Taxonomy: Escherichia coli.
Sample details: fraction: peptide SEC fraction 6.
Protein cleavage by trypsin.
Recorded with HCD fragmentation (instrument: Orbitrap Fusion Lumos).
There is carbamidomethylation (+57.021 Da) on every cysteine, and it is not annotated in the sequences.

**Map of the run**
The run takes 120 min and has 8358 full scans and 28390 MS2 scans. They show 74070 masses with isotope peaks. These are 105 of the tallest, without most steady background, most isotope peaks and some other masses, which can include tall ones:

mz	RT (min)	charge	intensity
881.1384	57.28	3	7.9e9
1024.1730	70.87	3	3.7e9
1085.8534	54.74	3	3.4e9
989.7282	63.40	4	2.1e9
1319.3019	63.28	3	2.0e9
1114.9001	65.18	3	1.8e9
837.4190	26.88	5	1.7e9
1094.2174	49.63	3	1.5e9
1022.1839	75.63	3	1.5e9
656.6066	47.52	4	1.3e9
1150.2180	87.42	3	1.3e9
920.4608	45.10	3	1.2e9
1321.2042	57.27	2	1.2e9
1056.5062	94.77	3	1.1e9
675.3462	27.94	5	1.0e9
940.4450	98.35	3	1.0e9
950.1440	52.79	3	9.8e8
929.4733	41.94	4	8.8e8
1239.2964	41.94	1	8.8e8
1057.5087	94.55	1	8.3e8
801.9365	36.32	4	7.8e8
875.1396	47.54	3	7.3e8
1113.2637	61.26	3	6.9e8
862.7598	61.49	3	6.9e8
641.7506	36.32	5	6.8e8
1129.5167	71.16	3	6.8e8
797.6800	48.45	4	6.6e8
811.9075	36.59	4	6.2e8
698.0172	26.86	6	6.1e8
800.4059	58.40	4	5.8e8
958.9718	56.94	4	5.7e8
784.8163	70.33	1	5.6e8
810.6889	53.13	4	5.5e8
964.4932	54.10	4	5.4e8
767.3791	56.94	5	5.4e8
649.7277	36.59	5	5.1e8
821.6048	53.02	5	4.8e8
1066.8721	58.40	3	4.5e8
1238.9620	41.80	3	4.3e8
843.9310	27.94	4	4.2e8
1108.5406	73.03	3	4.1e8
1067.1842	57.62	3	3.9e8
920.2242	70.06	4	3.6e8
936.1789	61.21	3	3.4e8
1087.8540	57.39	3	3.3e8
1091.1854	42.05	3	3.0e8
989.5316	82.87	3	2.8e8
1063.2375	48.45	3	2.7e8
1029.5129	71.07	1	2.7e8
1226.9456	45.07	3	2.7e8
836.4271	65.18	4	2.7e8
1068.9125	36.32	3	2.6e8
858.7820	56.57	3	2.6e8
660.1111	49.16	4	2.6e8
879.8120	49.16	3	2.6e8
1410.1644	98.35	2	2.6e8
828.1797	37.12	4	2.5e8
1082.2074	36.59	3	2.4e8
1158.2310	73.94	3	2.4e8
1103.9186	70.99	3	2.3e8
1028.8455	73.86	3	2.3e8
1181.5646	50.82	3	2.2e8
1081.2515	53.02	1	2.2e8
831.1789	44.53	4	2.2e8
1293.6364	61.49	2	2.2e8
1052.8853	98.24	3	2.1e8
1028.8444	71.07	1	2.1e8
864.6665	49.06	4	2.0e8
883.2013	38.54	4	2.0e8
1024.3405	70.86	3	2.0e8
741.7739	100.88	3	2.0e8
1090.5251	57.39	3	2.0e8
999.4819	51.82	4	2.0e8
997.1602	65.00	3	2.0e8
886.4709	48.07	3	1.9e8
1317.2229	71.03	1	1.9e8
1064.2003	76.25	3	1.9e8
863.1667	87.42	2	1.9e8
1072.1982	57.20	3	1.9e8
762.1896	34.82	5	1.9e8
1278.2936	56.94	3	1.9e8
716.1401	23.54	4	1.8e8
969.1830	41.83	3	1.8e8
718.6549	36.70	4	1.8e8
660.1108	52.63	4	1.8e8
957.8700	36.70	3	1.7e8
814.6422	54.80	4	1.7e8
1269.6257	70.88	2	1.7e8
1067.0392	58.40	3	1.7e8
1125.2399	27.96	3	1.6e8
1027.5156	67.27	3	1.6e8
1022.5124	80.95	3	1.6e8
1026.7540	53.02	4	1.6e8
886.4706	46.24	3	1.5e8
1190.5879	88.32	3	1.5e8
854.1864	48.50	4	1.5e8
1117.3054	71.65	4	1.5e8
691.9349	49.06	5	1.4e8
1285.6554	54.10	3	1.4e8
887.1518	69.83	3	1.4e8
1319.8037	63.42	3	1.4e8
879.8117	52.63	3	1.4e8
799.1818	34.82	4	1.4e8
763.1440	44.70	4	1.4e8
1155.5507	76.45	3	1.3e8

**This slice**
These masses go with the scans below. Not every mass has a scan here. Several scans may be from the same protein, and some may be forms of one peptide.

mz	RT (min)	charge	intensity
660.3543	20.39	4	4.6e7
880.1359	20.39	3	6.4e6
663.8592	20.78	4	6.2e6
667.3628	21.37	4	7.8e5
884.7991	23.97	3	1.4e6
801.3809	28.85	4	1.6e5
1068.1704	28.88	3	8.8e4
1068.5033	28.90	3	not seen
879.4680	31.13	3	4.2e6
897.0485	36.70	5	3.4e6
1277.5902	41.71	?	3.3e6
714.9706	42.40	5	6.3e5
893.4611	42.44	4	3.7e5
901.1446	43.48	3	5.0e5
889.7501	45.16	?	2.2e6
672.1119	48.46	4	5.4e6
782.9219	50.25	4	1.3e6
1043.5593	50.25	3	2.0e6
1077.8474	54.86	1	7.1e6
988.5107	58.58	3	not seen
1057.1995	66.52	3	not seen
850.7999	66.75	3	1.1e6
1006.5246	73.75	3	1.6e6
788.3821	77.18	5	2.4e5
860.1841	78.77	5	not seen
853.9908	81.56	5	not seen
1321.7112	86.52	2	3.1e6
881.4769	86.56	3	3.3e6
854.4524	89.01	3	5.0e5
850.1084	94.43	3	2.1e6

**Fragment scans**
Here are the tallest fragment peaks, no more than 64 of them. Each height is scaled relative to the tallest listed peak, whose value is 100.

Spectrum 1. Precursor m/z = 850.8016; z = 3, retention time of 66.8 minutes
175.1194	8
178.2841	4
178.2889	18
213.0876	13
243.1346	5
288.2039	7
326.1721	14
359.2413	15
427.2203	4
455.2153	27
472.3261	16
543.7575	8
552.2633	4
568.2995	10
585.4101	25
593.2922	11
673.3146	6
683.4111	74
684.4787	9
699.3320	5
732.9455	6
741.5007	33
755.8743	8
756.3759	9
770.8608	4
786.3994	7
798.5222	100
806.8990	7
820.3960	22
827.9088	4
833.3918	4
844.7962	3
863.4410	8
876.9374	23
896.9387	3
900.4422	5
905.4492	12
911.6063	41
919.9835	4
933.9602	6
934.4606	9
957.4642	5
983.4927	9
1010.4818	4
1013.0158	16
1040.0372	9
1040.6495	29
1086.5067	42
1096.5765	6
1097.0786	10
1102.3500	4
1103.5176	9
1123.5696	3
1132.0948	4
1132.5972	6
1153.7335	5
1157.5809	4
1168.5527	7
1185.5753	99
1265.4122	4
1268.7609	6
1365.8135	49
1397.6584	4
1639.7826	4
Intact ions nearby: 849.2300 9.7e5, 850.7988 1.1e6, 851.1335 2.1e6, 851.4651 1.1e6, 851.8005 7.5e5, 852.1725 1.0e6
Explained peaks:
* 175.12 = y1
* 288.20 = y2
* 359.24 = y3
* 472.33 = y4
* 585.41 = y5
* 684.48 = y6
* 741.50 = y7
* 798.52 = y8
* 911.61 = y9
* 1040.65 = y10
* 1153.73 = y11
* 1268.76 = y12
* 1365.81 = y13
* 683.41 = y13++
* 732.95 = y14++
* 673.31 = b6
* 786.40 = b7
* 900.44 = b8
* 957.46 = b9
* 1086.51 = b10
* 543.76 = b10++
* 1185.58 = b11
* 593.29 = b11++
* 1397.66 = b13
* 699.33 = b13++
* 755.87 = b14++
* 1639.78 = b15
* 820.40 = b15++
* 876.94 = b16++
* 905.45 = b17++
* 933.96 = b18++
* 983.49 = b19++
* 1040.04 = b20++
* 1096.58 = b21++
* 1132.09 = b22++
* 1168.55 = b11-NH3
* 896.94 = b17-NH3++
* 1157.58 = a11
* 844.80 = p-H2O+++
* 213.09 = int(PD)
* 243.13 = int(LE)
* 326.17 = int(EVP)
* 455.22 = int(PDLE)
* 568.30 = int(PDLEL)
* 756.38 = b14++ iso1
* 934.46 = b18++ iso1
* 1097.08 = b21++ iso1
* 1132.60 = b22++ iso1
Proposed peptide: GLYAHMLNGEVPDLELGGVLIALR, probability 0.99
From: Uncharacterized protein YbiB (ybiB, P30177)

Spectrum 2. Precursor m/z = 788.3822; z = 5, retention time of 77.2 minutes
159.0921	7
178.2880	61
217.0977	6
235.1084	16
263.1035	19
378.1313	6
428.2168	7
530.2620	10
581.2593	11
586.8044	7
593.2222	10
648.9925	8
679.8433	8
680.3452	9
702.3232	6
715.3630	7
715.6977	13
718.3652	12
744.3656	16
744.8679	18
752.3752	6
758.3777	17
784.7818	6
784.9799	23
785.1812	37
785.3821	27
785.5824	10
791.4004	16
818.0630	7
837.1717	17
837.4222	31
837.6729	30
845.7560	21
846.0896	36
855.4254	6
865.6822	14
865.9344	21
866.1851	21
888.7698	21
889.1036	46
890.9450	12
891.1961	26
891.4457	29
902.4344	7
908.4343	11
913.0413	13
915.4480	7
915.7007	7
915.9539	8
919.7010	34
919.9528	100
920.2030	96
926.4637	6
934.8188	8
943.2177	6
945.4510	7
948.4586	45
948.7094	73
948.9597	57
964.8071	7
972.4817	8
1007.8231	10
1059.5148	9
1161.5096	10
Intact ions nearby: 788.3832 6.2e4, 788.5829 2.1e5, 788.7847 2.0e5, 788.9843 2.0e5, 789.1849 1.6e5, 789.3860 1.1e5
Explained peaks:
* 718.37 = y6
* 855.43 = y7
* 428.22 = y7++
* 1059.51 = y9
* 530.26 = y9++
* 586.80 = y10++
* 679.84 = y11++
* 744.37 = y12++
* 908.43 = y15++
* 972.48 = y16++
* 715.36 = y18+++
* 758.38 = y19+++
* 791.40 = y20+++
* 845.76 = y21+++
* 888.77 = y22+++
* 926.46 = y23+++
* 964.81 = y24+++
* 1007.82 = y25+++
* 263.10 = b2
* 378.13 = b3
* 593.22 = b5
* 1161.51 = b10
* 581.26 = b10++
* 702.32 = b12++
* 837.42 = y7-H2O
* 785.38 = y13-NH3++
* 235.11 = a2
* 784.78 = p-H2O^5
* 784.98 = p-NH3^5
* 159.09 = imm(W)
* 680.35 = y11++ iso1
* 715.70 = y18+++ iso1
* 744.87 = y12++ iso1
* 785.18 = p-NH3^5 iso1
* 846.09 = y21+++ iso1
* 889.10 = y22+++ iso1
Proposed peptide: FDDTNPVKEDIEYVESIKNDVEWLGFHWSGNVR, probability 0.99
From: Glutamine--tRNA ligase (glnS, P00962)

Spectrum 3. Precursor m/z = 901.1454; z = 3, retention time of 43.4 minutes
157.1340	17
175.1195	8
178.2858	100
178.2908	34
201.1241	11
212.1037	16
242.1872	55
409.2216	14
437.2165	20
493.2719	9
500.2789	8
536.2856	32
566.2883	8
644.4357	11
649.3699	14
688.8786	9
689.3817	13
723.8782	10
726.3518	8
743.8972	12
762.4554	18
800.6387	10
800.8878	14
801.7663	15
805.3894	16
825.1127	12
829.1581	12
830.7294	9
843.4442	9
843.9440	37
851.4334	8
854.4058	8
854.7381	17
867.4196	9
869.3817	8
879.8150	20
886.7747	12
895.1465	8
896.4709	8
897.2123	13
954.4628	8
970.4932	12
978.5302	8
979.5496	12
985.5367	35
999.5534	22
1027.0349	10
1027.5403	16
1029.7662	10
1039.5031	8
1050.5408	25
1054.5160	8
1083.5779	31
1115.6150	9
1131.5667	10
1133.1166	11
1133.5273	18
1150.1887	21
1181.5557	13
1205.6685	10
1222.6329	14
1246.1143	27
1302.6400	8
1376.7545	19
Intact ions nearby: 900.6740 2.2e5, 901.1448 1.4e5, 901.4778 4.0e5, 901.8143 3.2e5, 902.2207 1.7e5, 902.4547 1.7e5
Explained peaks:
* 644.44 = y6
* 979.55 = y9
* 1376.75 = y13
* 688.88 = y13++
* 970.49 = y18++
* 1027.03 = y19++
* 1083.58 = y20++
* 1133.12 = y21++
* 825.11 = y23+++
* 437.22 = b4
* 536.29 = b5
* 649.37 = b6
* 762.46 = b7
* 978.53 = b9
* 242.19 = y2-H2O
* 201.12 = a2
* 409.22 = a4
* 879.82 = p-CH4SO+++
* 895.15 = p-H2O+++
* 689.38 = y13++ iso1
* 1027.54 = y19++ iso1
Proposed peptide: LDAHVLITDLSM(ox)PGDKYGDGITLIK, probability 0.90
From: Transcriptional regulatory protein RcsB (rcsB, P69409)

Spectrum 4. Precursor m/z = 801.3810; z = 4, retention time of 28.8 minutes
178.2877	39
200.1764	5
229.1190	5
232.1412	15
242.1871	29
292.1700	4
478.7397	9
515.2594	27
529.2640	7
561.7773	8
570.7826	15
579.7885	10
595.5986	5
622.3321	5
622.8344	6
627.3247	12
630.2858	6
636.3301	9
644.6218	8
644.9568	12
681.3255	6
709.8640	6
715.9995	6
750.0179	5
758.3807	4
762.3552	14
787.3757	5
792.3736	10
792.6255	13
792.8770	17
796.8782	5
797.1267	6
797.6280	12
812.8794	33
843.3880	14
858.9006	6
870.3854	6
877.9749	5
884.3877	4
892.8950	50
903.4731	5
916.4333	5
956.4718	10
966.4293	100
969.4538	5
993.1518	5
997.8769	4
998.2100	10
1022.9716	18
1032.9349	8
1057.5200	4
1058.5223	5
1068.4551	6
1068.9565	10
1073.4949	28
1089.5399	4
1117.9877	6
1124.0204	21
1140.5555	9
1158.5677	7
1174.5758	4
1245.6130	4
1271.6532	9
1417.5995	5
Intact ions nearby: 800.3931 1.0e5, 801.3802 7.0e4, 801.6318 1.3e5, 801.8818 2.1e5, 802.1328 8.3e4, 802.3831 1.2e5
Explained peaks:
* 232.14 = y2
* 515.26 = y5
* 630.29 = y6
* 758.38 = y7
* 1174.58 = y11
* 1245.61 = y12
* 762.36 = y14++
* 812.88 = y15++
* 892.90 = y16++
* 595.60 = y16+++
* 966.43 = y17++
* 644.62 = y17+++
* 1022.97 = y18++
* 1073.49 = y19++
* 716.00 = y19+++
* 1124.02 = y20++
* 787.38 = y21+++
* 229.12 = b2
* 843.39 = b8
* 956.47 = b9
* 478.74 = b9++
* 1057.52 = b10
* 529.26 = b10++
* 1158.57 = b11
* 579.79 = b11++
* 1271.65 = b12
* 636.33 = b12++
* 709.86 = b13++
* 884.39 = y16-NH3++
* 1140.56 = b11-H2O
* 570.78 = b11-H2O++
* 627.32 = b12-H2O++
* 796.88 = p-H2O++++
* 797.13 = p-NH3++++
* 644.96 = y17+++ iso1
* 1058.52 = b10 iso1
Proposed peptide: VEKDAEGNITTIFCTYDADTLSKDPADGR, probability 0.99
From: Glutamine--tRNA ligase (glnS, P00962)

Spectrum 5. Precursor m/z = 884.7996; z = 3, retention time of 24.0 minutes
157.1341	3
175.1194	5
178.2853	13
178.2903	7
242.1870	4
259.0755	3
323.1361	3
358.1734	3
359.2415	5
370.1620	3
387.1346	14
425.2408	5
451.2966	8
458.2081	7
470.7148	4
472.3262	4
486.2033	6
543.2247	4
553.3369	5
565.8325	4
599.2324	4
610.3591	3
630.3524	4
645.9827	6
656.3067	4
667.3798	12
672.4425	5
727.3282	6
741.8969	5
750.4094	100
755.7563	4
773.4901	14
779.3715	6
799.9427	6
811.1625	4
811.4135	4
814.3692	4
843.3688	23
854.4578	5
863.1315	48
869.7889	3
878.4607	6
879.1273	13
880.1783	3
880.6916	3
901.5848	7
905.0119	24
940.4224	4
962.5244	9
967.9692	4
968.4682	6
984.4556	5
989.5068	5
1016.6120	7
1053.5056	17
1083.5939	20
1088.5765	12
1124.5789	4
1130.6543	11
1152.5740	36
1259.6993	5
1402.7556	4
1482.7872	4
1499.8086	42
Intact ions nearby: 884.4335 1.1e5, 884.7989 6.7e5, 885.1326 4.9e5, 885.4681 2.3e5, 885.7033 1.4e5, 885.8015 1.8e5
Explained peaks:
* 175.12 = y1
* 359.24 = y3
* 472.33 = y4
* 672.44 = y6
* 773.49 = y7
* 901.58 = y8
* 451.30 = y8++
* 1016.61 = y9
* 1130.65 = y10
* 565.83 = y10++
* 1259.70 = y11
* 630.35 = y11++
* 1402.76 = y12
* 1499.81 = y13
* 750.41 = y13++
* 799.94 = y14++
* 905.01 = y16++
* 962.52 = y17++
* 1083.59 = y20++
* 755.76 = y21+++
* 1482.79 = y13-NH3
* 741.90 = y13-NH3++
* 879.13 = p-NH3+++
* 358.17 = int(NDK)
* 370.16 = int(PE(me)E)
* 425.24 = int(DPLV)
* 599.23 = int(PE(me)END)
* 727.33 = int(PE(me)ENDK)
Proposed peptide: QMQVGGKDPLVPE(me)ENDKTTVIALR, probability 0.90
From: DNA-directed RNA polymerase subunit omega (rpoZ, P0A802)

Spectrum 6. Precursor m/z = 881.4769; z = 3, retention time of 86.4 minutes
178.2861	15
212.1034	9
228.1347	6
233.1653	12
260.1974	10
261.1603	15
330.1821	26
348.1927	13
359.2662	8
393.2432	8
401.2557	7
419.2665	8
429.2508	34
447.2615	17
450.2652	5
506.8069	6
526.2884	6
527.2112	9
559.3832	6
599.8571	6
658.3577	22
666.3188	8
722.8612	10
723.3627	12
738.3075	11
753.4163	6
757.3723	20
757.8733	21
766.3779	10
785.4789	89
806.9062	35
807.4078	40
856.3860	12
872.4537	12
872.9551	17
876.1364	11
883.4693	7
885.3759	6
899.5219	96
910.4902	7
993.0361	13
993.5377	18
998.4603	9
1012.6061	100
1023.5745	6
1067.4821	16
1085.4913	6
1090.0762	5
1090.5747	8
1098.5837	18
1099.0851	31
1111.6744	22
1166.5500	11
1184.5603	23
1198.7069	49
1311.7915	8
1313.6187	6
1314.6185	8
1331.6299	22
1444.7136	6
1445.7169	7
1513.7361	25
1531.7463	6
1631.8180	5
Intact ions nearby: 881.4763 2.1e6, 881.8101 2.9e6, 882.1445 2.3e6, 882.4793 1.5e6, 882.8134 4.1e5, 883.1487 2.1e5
Explained peaks:
* 260.20 = y2
* 359.27 = y3
* 559.38 = y5
* 785.48 = y7
* 393.24 = y7++
* 899.52 = y8
* 450.27 = y8++
* 1012.61 = y9
* 506.81 = y9++
* 1111.67 = y10
* 1198.71 = y11
* 599.86 = y11++
* 1311.79 = y12
* 993.04 = y19++
* 1098.58 = y21++
* 261.16 = b2
* 348.19 = b3
* 447.26 = b4
* 658.36 = b6
* 883.47 = b9
* 1184.56 = b12
* 1331.63 = b13
* 1444.71 = b14
* 1531.75 = b15
* 1090.08 = y21-NH3++
* 330.18 = b3-H2O
* 429.25 = b4-H2O
* 1166.55 = b12-H2O
* 1313.62 = b13-H2O
* 1513.74 = b15-H2O
* 233.17 = a2
* 419.27 = a4
* 212.10 = int(PN)
* 228.13 = int(IN)
* 526.29 = int(PESLV)
* 527.21 = int(PGAADD)
* 993.54 = y19++ iso1
* 1090.57 = y21-NH3++ iso1
* 1099.09 = y21++ iso1
* 1314.62 = b13-H2O iso1
* 1445.72 = b14 iso1
Proposed peptide: LFSVPNPGAADDFLSVINPESLVIK, probability 0.99
From: Glutamine--tRNA ligase (glnS, P00962)

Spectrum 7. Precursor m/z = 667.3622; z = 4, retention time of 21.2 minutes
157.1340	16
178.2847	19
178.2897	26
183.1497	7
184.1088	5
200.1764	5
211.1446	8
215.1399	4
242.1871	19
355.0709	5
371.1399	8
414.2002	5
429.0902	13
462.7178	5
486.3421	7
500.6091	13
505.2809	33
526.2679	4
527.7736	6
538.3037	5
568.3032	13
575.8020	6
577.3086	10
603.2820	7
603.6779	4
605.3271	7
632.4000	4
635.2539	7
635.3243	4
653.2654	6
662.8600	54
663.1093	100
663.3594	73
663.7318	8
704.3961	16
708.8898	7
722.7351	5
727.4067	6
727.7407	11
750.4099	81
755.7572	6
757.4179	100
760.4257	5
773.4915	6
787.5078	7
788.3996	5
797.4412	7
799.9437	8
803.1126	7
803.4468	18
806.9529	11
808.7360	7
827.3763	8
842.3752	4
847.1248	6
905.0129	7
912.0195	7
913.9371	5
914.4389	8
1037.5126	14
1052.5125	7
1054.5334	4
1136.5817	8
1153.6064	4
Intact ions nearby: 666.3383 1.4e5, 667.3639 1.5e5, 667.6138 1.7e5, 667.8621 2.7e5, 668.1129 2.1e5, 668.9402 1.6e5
Explained peaks: no assignments
Proposed peptide: not identified

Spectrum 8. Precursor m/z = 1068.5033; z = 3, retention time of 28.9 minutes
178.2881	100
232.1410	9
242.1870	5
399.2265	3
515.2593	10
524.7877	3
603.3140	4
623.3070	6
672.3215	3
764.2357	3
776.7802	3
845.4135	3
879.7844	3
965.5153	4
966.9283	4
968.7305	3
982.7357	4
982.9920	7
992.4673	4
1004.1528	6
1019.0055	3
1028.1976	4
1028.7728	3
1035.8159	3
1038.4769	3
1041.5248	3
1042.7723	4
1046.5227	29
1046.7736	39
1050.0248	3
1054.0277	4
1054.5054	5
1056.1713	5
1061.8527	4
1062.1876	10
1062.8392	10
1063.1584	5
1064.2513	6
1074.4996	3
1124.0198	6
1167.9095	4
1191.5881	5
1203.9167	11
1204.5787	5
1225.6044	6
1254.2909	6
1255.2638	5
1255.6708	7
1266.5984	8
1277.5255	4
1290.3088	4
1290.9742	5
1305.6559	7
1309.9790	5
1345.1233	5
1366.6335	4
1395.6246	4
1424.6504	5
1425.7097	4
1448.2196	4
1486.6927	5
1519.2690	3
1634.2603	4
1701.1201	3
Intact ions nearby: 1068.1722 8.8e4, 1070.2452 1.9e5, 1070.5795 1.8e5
Explained peaks:
* 232.14 = y2
* 515.26 = y5
* 845.41 = y8
* 623.31 = y12++
* 1124.02 = y20++
* 1266.60 = y23++
* 1366.63 = y25++
* 992.47 = y27+++
* 672.32 = b6
* 1345.12 = b24++
* 1486.69 = b27++
* 1041.52 = y10-H2O
* 1062.84 = p-NH3+++
Proposed peptide: VEKDAEGN(deam)ITTIFCTYDADTLSKDPADGR, probability 0.40; VEKDAEGNITTIFCTYDADTLSKDPADGR with an M+1 precursor, probability 0.20
From: Glutamine--tRNA ligase (glnS, P00962), if the peptide is right

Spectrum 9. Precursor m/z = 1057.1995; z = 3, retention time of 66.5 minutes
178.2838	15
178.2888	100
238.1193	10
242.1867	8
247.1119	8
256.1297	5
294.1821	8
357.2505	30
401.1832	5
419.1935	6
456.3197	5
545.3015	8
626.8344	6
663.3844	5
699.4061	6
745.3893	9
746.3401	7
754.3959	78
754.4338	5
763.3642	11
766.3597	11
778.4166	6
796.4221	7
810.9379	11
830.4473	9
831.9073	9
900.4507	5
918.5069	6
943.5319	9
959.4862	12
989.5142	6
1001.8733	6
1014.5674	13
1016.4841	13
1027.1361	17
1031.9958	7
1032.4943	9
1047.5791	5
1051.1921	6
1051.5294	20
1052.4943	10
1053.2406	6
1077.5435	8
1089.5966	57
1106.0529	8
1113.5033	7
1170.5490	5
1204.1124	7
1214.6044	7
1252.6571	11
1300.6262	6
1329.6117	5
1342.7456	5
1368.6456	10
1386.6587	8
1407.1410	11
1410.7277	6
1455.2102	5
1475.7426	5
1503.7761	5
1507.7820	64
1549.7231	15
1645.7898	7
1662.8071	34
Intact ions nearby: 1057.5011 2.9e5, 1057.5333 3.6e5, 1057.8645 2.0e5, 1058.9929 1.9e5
Explained peaks:
* 294.18 = y2
* 663.38 = y6
* 778.42 = y7
* 1089.60 = y10
* 545.30 = y10++
* 1252.66 = y11
* 626.83 = y11++
* 1410.73 = y13
* 1507.78 = y14
* 754.40 = y14++
* 810.94 = y15++
* 1077.54 = y20++
* 1106.05 = y21++
* 1204.11 = y23++
* 1503.78 = y29++
* 763.36 = b7
* 959.49 = b9
* 1386.66 = b14
* 1549.72 = b15
* 1662.81 = b16
* 745.39 = y14-H2O++
* 746.34 = b7-NH3
* 1368.65 = b14-H2O
* 1645.79 = b16-NH3
* 1051.19 = p-H2O+++
* 1051.53 = p-NH3+++
* 238.12 = int(PGT-H2O)
* 256.13 = int(PGT)
* 419.19 = int(PGTY)
Proposed peptide: YGLE(me)TANPVGPDGTYLPGTYPTLDGVNVFK, probability 0.35
From: Isoleucine--tRNA ligase (ileS, Q8XA49), if the peptide is right

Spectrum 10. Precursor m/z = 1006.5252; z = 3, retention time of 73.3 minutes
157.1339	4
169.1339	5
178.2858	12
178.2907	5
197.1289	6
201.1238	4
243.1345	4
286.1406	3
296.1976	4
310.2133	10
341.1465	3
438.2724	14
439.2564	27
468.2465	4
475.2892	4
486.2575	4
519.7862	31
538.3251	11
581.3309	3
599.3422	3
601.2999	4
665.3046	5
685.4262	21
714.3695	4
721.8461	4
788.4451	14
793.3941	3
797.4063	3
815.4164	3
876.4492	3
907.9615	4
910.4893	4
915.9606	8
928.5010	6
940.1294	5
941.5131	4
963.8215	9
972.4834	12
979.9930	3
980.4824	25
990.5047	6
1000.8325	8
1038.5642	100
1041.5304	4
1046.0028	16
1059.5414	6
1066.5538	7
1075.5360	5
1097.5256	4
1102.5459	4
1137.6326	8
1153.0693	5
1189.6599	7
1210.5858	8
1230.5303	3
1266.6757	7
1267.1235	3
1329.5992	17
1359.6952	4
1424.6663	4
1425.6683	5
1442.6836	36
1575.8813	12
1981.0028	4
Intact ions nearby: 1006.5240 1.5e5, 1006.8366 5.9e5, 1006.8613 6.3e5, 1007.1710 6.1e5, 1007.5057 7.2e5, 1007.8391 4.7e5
Explained peaks:
* 438.27 = y4
* 941.51 = y9
* 1038.56 = y10
* 519.79 = y10++
* 1137.63 = y11
* 1266.68 = y12
* 1575.88 = y15
* 788.45 = y15++
* 1359.70 = y24++
* 201.12 = b2
* 793.39 = b7
* 1230.53 = b10
* 1329.60 = b11
* 1442.68 = b12
* 1424.67 = b12-H2O
* 1425.67 = b12-NH3
* 169.13 = int(PV-CO)
* 197.13 = int(PV)
* 243.13 = int(LE)
* 310.21 = int(VIP)
* 439.26 = int(PVLE)
* 538.33 = int(PVLEV)
* 601.30 = int(PPSAFT)
Proposed peptide: LSVMAQYYCNVIPVLEVPPSAFTPPPK, probability 0.90
From: Ribosomal RNA small subunit methyltransferase A (rsmA, P06992)

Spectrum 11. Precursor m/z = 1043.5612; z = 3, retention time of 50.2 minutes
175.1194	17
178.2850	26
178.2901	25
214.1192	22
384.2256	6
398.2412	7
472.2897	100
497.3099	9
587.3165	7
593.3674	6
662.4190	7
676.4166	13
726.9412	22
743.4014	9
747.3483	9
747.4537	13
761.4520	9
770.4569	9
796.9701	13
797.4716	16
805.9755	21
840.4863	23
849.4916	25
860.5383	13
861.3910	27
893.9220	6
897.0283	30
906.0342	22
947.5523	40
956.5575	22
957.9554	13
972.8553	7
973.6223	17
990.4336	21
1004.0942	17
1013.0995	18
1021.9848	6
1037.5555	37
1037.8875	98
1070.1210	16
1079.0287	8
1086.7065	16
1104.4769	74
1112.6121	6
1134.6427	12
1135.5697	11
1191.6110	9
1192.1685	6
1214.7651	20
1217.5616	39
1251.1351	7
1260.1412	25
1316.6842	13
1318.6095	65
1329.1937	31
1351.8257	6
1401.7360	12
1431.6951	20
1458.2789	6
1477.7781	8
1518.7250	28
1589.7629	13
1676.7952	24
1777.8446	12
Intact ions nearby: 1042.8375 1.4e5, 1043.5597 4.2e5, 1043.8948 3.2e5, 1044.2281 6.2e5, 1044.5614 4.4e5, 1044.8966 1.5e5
Explained peaks:
* 175.12 = y1
* 472.29 = y4
* 587.32 = y5
* 747.35 = y6
* 861.39 = y7
* 990.43 = y8
* 1104.48 = y9
* 1217.56 = y10
* 1318.61 = y11
* 1431.70 = y12
* 1518.73 = y13
* 1589.76 = y14
* 1676.80 = y15
* 1777.84 = y16
* 957.96 = y17++
* 1021.98 = y18++
* 1191.61 = y21++
* 1260.14 = y22++
* 1316.68 = y23++
* 1401.74 = y25++
* 1458.28 = y26++
* 214.12 = b2
* 384.23 = b4
* 497.31 = b5
* 747.45 = b7
* 860.54 = b8
* 973.62 = b9
* 1086.71 = b10
* 1214.77 = b11
* 1351.83 = b12
* 676.42 = b12++
* 726.94 = b13++
* 770.46 = b14++
* 805.98 = b15++
* 849.49 = b16++
* 906.03 = b17++
* 956.56 = b18++
* 1013.10 = b19++
* 1070.12 = b20++
* 1134.64 = b21++
* 1329.19 = b24++
* 1477.78 = b27++
* 1251.14 = y22-H2O++
* 593.37 = b6-NH3
* 761.45 = b14-H2O++
* 796.97 = b15-H2O++
* 840.49 = b16-H2O++
* 897.03 = b17-H2O++
* 947.55 = b18-H2O++
* 1004.09 = b19-H2O++
* 1037.56 = p-H2O+++
* 1037.89 = p-NH3+++
* 398.24 = int(NIGL)
* 797.47 = b15-H2O++ iso1
Proposed peptide: VNIGLLHLLLQHTSASLTLNENCDPTVR, probability 0.99
From: UPF0047 protein YjbQ (yjbQ, P0AF49)

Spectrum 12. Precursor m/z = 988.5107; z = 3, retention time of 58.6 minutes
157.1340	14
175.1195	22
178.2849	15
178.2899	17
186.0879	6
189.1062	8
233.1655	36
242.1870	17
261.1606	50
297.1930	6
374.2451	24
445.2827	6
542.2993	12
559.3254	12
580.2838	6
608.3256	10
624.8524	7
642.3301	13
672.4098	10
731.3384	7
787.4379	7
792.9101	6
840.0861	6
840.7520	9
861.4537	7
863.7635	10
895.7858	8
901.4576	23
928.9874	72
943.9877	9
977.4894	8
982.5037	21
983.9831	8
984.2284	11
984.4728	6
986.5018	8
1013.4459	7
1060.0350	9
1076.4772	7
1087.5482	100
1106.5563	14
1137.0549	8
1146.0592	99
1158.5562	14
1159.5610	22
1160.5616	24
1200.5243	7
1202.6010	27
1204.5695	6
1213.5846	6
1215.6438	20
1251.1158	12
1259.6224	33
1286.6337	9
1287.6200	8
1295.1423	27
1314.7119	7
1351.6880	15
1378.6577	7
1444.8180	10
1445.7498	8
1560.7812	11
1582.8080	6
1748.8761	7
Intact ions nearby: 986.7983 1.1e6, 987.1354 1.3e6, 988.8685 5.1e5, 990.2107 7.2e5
Explained peaks:
* 175.12 = y1
* 861.45 = y7
* 1087.55 = y9
* 1215.64 = y10
* 608.33 = y10++
* 1314.71 = y11
* 1445.75 = y12
* 1560.78 = y13
* 928.99 = y16++
* 986.50 = y17++
* 1060.04 = y18++
* 1146.06 = y20++
* 1202.60 = y21++
* 1259.62 = y22++
* 1295.14 = y23++
* 863.76 = y23+++
* 1351.69 = y24++
* 901.46 = y24+++
* 261.16 = b2
* 374.25 = b3
* 445.28 = b4
* 559.33 = b5
* 672.41 = b6
* 787.44 = b7
* 1106.56 = b10
* 977.49 = y17-H2O++
* 1137.05 = y20-H2O++
* 1251.12 = y22-NH3++
* 1286.63 = y23-NH3++
* 542.30 = b5-NH3
* 233.17 = a2
* 982.50 = p-NH3+++
* 186.09 = int(AN)
* 297.19 = int(PAK)
* 642.33 = int(PAKDMV)
Proposed peptide: FLLANLN(deam)GFDPAKDMVKPEEMVVLDR with an M+1 precursor, probability 0.90
From: Isoleucine--tRNA ligase (ileS, Q8XA49)

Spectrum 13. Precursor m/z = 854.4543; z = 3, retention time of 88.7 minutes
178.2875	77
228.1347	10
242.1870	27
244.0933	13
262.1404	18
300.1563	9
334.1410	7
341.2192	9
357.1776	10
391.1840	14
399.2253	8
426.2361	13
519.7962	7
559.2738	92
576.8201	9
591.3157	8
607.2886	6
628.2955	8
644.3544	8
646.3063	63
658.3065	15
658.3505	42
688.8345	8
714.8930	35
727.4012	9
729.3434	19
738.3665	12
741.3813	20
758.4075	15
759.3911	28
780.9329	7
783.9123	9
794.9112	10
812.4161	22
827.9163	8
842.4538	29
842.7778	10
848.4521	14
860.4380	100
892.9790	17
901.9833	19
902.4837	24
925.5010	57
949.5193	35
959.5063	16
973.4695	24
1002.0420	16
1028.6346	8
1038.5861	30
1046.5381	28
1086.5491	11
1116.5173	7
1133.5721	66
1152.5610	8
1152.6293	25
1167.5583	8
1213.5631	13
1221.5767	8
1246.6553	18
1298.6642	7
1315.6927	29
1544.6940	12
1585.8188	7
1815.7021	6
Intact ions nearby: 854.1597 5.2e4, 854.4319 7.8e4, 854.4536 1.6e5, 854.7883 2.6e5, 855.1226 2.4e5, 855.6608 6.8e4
Explained peaks: no assignments
Proposed peptide: no peptide assigned

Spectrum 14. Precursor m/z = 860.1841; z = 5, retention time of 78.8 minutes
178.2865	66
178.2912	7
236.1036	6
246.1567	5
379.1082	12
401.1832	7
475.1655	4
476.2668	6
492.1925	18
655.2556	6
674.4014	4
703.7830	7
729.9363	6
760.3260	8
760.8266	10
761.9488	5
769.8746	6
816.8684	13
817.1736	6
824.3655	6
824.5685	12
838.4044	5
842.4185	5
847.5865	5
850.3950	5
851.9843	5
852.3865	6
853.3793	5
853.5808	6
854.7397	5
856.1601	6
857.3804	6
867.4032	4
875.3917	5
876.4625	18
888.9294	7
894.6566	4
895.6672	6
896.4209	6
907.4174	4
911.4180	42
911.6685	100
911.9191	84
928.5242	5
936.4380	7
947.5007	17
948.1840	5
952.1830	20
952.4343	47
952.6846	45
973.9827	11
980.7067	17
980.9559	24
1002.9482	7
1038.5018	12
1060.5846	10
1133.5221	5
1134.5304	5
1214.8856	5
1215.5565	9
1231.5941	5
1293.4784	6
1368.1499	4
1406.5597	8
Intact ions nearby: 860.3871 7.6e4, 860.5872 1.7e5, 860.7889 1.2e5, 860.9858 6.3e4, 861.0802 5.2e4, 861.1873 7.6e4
Explained peaks:
* 769.87 = y12++
* 838.40 = y13++
* 888.93 = y14++
* 973.98 = y16++
* 1038.50 = y17++
* 1231.59 = y21++
* 1368.15 = y23++
* 1133.52 = y28+++
* 1214.89 = y30+++
* 761.95 = y31^5
* 379.11 = b2
* 492.19 = b3
* 655.26 = b4
Proposed peptide: W(diox)CIYPM(ox)YDFTHCISDALEGITHSLCTLEFQDNRR, probability 0.40
From: Glutamine--tRNA ligase (glnS, P00962), if the peptide is right

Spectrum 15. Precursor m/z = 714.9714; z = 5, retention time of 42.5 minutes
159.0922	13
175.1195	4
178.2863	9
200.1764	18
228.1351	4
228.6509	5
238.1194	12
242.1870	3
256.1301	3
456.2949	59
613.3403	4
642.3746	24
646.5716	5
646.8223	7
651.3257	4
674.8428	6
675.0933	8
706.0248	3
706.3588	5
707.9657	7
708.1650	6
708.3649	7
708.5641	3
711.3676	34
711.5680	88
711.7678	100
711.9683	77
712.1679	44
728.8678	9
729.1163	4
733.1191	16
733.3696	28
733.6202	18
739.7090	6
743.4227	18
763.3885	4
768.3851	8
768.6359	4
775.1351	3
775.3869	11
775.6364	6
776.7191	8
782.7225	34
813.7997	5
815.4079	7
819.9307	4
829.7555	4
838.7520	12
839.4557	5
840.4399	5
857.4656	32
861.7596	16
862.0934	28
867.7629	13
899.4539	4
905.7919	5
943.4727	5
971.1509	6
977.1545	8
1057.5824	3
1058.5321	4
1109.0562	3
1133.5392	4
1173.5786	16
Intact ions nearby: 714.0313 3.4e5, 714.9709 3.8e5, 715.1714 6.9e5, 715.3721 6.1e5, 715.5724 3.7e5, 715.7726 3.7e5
Explained peaks:
* 175.12 = y1
* 456.29 = y4
* 228.65 = y4++
* 642.37 = y5
* 743.42 = y6
* 857.47 = y7
* 1057.58 = y9
* 613.34 = y11++
* 763.39 = b13++
* 819.93 = b14++
* 1058.53 = b18++
* 706.02 = b18+++
* 1109.06 = b19++
* 739.71 = b19+++
* 1173.58 = b20++
* 782.72 = b20+++
* 838.75 = b22+++
* 867.76 = b23+++
* 943.47 = b25+++
* 977.15 = b26+++
* 839.46 = y7-H2O
* 840.44 = y7-NH3
* 711.37 = p-H2O^5
* 711.57 = p-NH3^5
* 228.14 = int(LN)
* 238.12 = int(PAS-H2O)
* 242.19 = int(LK)
* 256.13 = int(PAS)
* 159.09 = imm(W)
* 706.36 = b18+++ iso1
* 711.77 = p-NH3^5 iso1
* 711.97 = p-NH3^5 iso2
* 712.17 = p-NH3^5 iso3
Proposed peptide: YGKPETIDDLKQHICLGFTEPASLNTWPIAR, probability 0.90
From: Uncharacterized HTH-type transcriptional regulator YafC (yafC, P30864)

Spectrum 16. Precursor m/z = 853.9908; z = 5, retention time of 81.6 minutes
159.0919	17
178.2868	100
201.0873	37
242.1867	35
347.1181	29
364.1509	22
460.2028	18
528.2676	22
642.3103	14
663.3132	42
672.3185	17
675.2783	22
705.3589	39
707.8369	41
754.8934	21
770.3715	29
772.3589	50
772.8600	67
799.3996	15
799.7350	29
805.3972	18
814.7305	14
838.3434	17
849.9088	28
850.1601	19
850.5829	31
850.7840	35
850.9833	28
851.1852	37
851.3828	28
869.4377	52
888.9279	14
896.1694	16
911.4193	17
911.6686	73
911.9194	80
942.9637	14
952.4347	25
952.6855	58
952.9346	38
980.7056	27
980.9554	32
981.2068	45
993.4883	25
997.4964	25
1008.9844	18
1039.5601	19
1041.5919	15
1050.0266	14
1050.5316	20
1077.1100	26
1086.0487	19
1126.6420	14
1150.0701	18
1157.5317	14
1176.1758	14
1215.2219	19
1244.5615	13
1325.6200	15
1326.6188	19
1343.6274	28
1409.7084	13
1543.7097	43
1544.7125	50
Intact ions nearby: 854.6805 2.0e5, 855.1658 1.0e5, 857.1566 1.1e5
Explained peaks:
* 888.93 = y14++
* 347.12 = b2
* 460.20 = b3
* 1086.05 = y18-H2O++
* 159.09 = imm(W)
Proposed peptide: WCIYPM(ox)YDFTHCISDALEGITHSLCTLEFQDNRR with an M+1 precursor, probability 0.55
From: Glutamine--tRNA ligase (glnS, P00962), if the peptide is right

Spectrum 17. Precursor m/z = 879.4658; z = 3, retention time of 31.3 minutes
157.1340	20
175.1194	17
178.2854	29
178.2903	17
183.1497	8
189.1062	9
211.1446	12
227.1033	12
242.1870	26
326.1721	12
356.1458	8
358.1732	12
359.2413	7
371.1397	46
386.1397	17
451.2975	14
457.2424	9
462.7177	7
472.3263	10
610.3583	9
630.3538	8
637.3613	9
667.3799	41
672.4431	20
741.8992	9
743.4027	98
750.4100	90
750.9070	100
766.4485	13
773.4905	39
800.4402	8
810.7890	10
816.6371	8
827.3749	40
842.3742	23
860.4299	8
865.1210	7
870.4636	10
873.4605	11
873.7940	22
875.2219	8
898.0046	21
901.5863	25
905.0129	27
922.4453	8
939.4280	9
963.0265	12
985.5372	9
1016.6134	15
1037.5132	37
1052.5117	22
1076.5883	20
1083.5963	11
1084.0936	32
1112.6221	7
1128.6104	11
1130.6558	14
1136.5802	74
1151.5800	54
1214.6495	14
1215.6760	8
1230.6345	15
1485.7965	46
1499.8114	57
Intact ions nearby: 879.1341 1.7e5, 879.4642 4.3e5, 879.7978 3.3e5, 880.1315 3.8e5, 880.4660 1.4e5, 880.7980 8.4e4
Explained peaks:
* 175.12 = y1
* 359.24 = y3
* 472.33 = y4
* 672.44 = y6
* 773.49 = y7
* 901.59 = y8
* 451.30 = y8++
* 1016.61 = y9
* 1130.66 = y10
* 630.35 = y11++
* 1485.80 = y13
* 743.40 = y13++
* 898.00 = y16++
* 1230.63 = b12-H2O
* 873.46 = p-H2O+++
* 873.79 = p-NH3+++
* 326.17 = int(VPE)
* 356.15 = int(PEE)
* 358.17 = int(NDK)
Proposed peptide: QM(ox)QVGGKD(-h2o)PLVPEENDKTTVIALR, probability 0.25
From: DNA-directed RNA polymerase subunit omega (rpoZ, P0A802), if the peptide is right

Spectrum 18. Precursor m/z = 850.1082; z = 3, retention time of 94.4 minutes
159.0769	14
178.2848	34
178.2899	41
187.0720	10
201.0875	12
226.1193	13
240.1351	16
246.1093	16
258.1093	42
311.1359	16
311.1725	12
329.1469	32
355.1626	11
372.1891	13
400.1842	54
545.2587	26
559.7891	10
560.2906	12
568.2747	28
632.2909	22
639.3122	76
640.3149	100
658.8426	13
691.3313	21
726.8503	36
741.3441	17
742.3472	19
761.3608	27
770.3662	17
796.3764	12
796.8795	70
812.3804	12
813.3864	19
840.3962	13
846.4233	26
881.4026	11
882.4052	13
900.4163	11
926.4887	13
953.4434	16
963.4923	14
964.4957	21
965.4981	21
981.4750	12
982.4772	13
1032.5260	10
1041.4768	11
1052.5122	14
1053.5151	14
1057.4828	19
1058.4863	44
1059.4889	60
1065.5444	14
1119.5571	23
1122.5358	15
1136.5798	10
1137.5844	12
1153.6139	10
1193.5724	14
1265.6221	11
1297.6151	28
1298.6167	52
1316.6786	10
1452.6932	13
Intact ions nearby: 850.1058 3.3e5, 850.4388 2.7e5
Explained peaks:
* 545.26 = y5
* 632.29 = y6
* 846.42 = y8
* 1032.53 = y10
* 1119.56 = y11
* 926.49 = b9
* 1153.61 = b11
* 1316.68 = b12
* 796.38 = b8-NH3
* 1136.58 = b11-NH3
* 1137.58 = b11-NH3 iso1
Proposed peptide: LGVEN(deam)DIALLNYLSSVTLSPADKD, probability 0.80
From: Transcriptional regulatory protein RcsB (rcsB, P69409), if the peptide is right

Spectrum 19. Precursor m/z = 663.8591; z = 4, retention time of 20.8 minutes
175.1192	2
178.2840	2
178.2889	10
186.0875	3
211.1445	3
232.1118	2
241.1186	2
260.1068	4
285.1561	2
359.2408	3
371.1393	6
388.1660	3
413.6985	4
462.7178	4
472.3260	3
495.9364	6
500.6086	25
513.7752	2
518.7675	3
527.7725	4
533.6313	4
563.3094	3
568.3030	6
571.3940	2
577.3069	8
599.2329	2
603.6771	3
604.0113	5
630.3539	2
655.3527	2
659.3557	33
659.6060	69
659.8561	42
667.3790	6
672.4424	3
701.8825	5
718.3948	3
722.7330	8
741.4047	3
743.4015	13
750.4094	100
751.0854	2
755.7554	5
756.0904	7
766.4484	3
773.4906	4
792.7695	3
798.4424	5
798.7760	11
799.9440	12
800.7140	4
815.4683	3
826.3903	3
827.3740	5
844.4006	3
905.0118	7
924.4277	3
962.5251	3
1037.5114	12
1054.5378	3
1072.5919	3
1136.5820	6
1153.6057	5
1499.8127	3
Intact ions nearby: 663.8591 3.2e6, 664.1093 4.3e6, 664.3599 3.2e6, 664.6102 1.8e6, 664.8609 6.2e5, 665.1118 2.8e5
Same neutral mass as scan 5, in a different charge state, but 3 min earlier. Shared peaks include that scan's y7, y11++, y13, y13++, y14++, y16++, y17++ and y21+++.
Explained peaks:
* 175.12 = y1
* 359.24 = y3
* 472.33 = y4
* 571.39 = y5
* 672.44 = y6
* 773.49 = y7
* 630.35 = y11++
* 701.88 = y12++
* 1499.81 = y13
* 750.41 = y13++
* 500.61 = y13+++
* 799.94 = y14++
* 533.63 = y14+++
* 905.01 = y16++
* 603.68 = y16+++
* 962.53 = y17++
* 722.73 = y20+++
* 755.76 = y21+++
* 798.44 = y22+++
* 260.11 = b2
* 388.17 = b3
* 844.40 = b8
* 1054.54 = b10
* 527.77 = b10++
* 1153.61 = b11
* 577.31 = b11++
* 741.40 = y13-H2O++
* 371.14 = b3-NH3
* 826.39 = b8-H2O
* 827.37 = b8-NH3
* 413.70 = b8-H2O++
* 924.43 = b9-NH3
* 462.72 = b9-NH3++
* 1037.51 = b10-NH3
* 518.77 = b10-H2O++
* 1136.58 = b11-NH3
* 568.30 = b11-H2O++
* 232.11 = a2
* 659.36 = p-H2O++++
* 659.61 = p-NH3++++
* 211.14 = int(PL)
* 241.12 = int(PE(me))
* 285.16 = int(QVG)
* 599.23 = int(PE(me)END)
* 604.01 = y16+++ iso1
* 659.86 = p-NH3++++ iso1
* 756.09 = y21+++ iso1
* 798.78 = y22+++ iso1
Proposed peptide: QMQVGGKDPLVPE(me)ENDKTTVIALR, probability 0.80; QMQVGGKDPLVPEE(me)NDKTTVIALR, probability 0.05
From: DNA-directed RNA polymerase subunit omega (rpoZ, P0A802)

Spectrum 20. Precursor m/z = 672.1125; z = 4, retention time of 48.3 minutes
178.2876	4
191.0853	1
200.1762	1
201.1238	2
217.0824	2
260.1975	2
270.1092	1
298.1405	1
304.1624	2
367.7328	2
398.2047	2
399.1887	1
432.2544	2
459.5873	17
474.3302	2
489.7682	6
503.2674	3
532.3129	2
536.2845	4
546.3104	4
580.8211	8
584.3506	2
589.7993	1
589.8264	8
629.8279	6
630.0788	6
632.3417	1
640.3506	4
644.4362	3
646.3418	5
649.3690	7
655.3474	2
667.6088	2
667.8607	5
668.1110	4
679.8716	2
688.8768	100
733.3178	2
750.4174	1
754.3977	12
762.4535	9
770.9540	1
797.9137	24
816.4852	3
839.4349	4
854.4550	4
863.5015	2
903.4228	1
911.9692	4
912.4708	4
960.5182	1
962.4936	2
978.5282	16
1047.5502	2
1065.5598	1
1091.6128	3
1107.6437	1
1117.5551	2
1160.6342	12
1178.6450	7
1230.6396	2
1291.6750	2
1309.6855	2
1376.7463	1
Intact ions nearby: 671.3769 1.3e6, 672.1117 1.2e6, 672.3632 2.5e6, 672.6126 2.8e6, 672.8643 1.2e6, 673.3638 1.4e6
Against scan 3, this peptide measures about 15.99 Da lighter. The peaks in common include scan 3's b5, b6, b7, b9, y6, y13 and y13++. Moved by the same mass, divided by the ion's charge: scan 3's y18++ to 962.49.
Explained peaks:
* 260.20 = y2
* 474.33 = y4
* 644.44 = y6
* 816.49 = y8
* 1107.64 = y10
* 640.35 = y12++
* 1376.75 = y13
* 688.88 = y13++
* 459.59 = y13+++
* 754.40 = y14++
* 503.27 = y14+++
* 797.91 = y15++
* 854.46 = y16++
* 911.97 = y17++
* 962.49 = y18++
* 750.42 = y21+++
* 536.28 = b5
* 649.37 = b6
* 762.45 = b7
* 863.50 = b8
* 432.25 = b8++
* 978.53 = b9
* 489.77 = b9++
* 1091.61 = b10
* 546.31 = b10++
* 1178.65 = b11
* 589.83 = b11++
* 1309.69 = b12
* 655.35 = b12++
* 679.87 = y13-H2O++
* 960.52 = b9-H2O
* 1160.63 = b11-H2O
* 580.82 = b11-H2O++
* 1291.68 = b12-H2O
* 646.34 = b12-H2O++
* 201.12 = a2
* 667.61 = p-H2O++++
* 667.86 = p-NH3++++
* 217.08 = int(TD)
* 270.11 = int(PGD)
* 398.20 = int(PGDK)
* 668.11 = p-NH3++++ iso1
* 912.47 = y17++ iso1
Proposed peptide: LDAHVLITDLSMPGDKYGDGITLIK, probability 0.99
From: Transcriptional regulatory protein RcsB (rcsB, P69409)

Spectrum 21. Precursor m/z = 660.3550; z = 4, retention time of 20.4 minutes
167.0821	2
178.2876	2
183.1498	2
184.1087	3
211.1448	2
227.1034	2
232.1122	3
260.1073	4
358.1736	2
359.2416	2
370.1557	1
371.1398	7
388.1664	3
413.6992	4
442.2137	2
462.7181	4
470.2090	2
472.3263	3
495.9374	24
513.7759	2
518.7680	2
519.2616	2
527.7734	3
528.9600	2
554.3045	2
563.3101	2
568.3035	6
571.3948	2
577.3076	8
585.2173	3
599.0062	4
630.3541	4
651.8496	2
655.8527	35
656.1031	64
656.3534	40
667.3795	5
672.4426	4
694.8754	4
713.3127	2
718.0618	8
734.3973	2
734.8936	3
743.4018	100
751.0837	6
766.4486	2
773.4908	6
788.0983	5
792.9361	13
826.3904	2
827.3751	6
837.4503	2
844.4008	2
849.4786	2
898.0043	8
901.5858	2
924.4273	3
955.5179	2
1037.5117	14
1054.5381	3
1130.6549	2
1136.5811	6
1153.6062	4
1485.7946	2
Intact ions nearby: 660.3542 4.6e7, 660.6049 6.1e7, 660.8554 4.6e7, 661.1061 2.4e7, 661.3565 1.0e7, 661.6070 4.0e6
Against scan 5, the neutral mass is about 13.99 Da lighter. The peaks in common include scan 5's y3, y4, y6, y7, y8, y10 and y11++. Shifted by that mass, divided by the ion's charge: scan 5's y13 to 1485.79, y13++ to 743.40, y14++ to 792.94, y16++ to 898.00, y17++ to 955.52.
Explained peaks:
* 359.24 = y3
* 472.33 = y4
* 571.39 = y5
* 672.44 = y6
* 773.49 = y7
* 901.59 = y8
* 1130.65 = y10
* 630.35 = y11++
* 694.88 = y12++
* 1485.79 = y13
* 743.40 = y13++
* 495.94 = y13+++
* 792.94 = y14++
* 528.96 = y14+++
* 849.48 = y15++
* 898.00 = y16++
* 599.01 = y16+++
* 955.52 = y17++
* 718.06 = y20+++
* 751.08 = y21+++
* 837.45 = y23+++
* 260.11 = b2
* 388.17 = b3
* 844.40 = b8
* 1054.54 = b10
* 527.77 = b10++
* 1153.61 = b11
* 577.31 = b11++
* 734.40 = y13-H2O++
* 734.89 = y13-NH3++
* 370.16 = b3-H2O
* 371.14 = b3-NH3
* 470.21 = b4-NH3
* 826.39 = b8-H2O
* 827.38 = b8-NH3
* 413.70 = b8-H2O++
* 924.43 = b9-NH3
* 462.72 = b9-NH3++
* 1037.51 = b10-NH3
* 518.77 = b10-H2O++
* 519.26 = b10-NH3++
* 1136.58 = b11-NH3
* 568.30 = b11-H2O++
* 232.11 = a2
* 655.85 = p-H2O++++
* 656.10 = p-NH3++++
* 183.15 = int(PL-CO)
* 211.14 = int(PL)
* 227.10 = int(PE)
* 358.17 = int(NDK)
* 585.22 = int(PEEND)
* 713.31 = int(PEENDK)
* 656.35 = p-NH3++++ iso1
Proposed peptide: QMQVGGKDPLVPEENDKTTVIALR, probability 0.99
From: DNA-directed RNA polymerase subunit omega (rpoZ, P0A802)

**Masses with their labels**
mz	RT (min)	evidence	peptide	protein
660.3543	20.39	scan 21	QMQVGGKDPLVPEENDKTTVIALR	rpoZ
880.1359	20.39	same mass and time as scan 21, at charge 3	QMQVGGKDPLVPEENDKTTVIALR	rpoZ
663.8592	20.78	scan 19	QMQVGGKDPLVPE(me)ENDKTTVIALR (site uncertain)	rpoZ
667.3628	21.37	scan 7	unknown	-
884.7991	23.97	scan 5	QMQVGGKDPLVPE(me)ENDKTTVIALR	rpoZ
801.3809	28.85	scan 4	VEKDAEGNITTIFCTYDADTLSKDPADGR	glnS
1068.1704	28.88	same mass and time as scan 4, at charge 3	VEKDAEGNITTIFCTYDADTLSKDPADGR	glnS
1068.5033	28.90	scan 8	VEKDAEGN(deam)ITTIFCTYDADTLSKDPADGR (only a guess)	glnS, if the peptide is right
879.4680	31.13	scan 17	QM(ox)QVGGKD(-h2o)PLVPEENDKTTVIALR (only a guess)	rpoZ, if the peptide is right
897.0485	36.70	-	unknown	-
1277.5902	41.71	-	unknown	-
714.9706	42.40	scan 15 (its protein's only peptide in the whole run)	YGKPETIDDLKQHICLGFTEPASLNTWPIAR	yafC (rests on one peptide)
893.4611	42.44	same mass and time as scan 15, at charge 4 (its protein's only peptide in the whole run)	YGKPETIDDLKQHICLGFTEPASLNTWPIAR	yafC (rests on one peptide)
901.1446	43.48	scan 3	LDAHVLITDLSM(ox)PGDKYGDGITLIK	rcsB
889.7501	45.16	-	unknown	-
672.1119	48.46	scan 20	LDAHVLITDLSMPGDKYGDGITLIK	rcsB
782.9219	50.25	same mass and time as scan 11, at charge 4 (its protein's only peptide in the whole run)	VNIGLLHLLLQHTSASLTLNENCDPTVR	yjbQ (rests on one peptide)
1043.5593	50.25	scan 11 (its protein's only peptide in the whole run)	VNIGLLHLLLQHTSASLTLNENCDPTVR	yjbQ (rests on one peptide)
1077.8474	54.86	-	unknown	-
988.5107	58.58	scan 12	FLLANLN(deam)GFDPAKDMVKPEEMVVLDR with an M+1 precursor	ileS
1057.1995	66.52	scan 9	YGLE(me)TANPVGPDGTYLPGTYPTLDGVNVFK (only a guess)	ileS, if the peptide is right
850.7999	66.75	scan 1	GLYAHMLNGEVPDLELGGVLIALR	ybiB
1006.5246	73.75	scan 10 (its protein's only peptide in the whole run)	LSVMAQYYCNVIPVLEVPPSAFTPPPK	rsmA (rests on one peptide)
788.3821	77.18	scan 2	FDDTNPVKEDIEYVESIKNDVEWLGFHWSGNVR	glnS
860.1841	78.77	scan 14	W(diox)CIYPM(ox)YDFTHCISDALEGITHSLCTLEFQDNRR (only a guess)	glnS, if the peptide is right
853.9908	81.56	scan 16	WCIYPM(ox)YDFTHCISDALEGITHSLCTLEFQDNRR with an M+1 precursor (uncertain)	glnS, if the peptide is right
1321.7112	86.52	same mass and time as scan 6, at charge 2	LFSVPNPGAADDFLSVINPESLVIK	glnS
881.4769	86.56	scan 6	LFSVPNPGAADDFLSVINPESLVIK	glnS
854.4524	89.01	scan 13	unknown	-
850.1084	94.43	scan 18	LGVEN(deam)DIALLNYLSSVTLSPADKD (uncertain)	rcsB, if the peptide is right

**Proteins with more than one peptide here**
- Scans 2, 4 and 6: 3 peptides of Glutamine--tRNA ligase (glnS, P00962). These scans cover residues 66-98, 423-451 and 476-500 of its 554 residues. Scans 8, 14 and 16 may belong here too.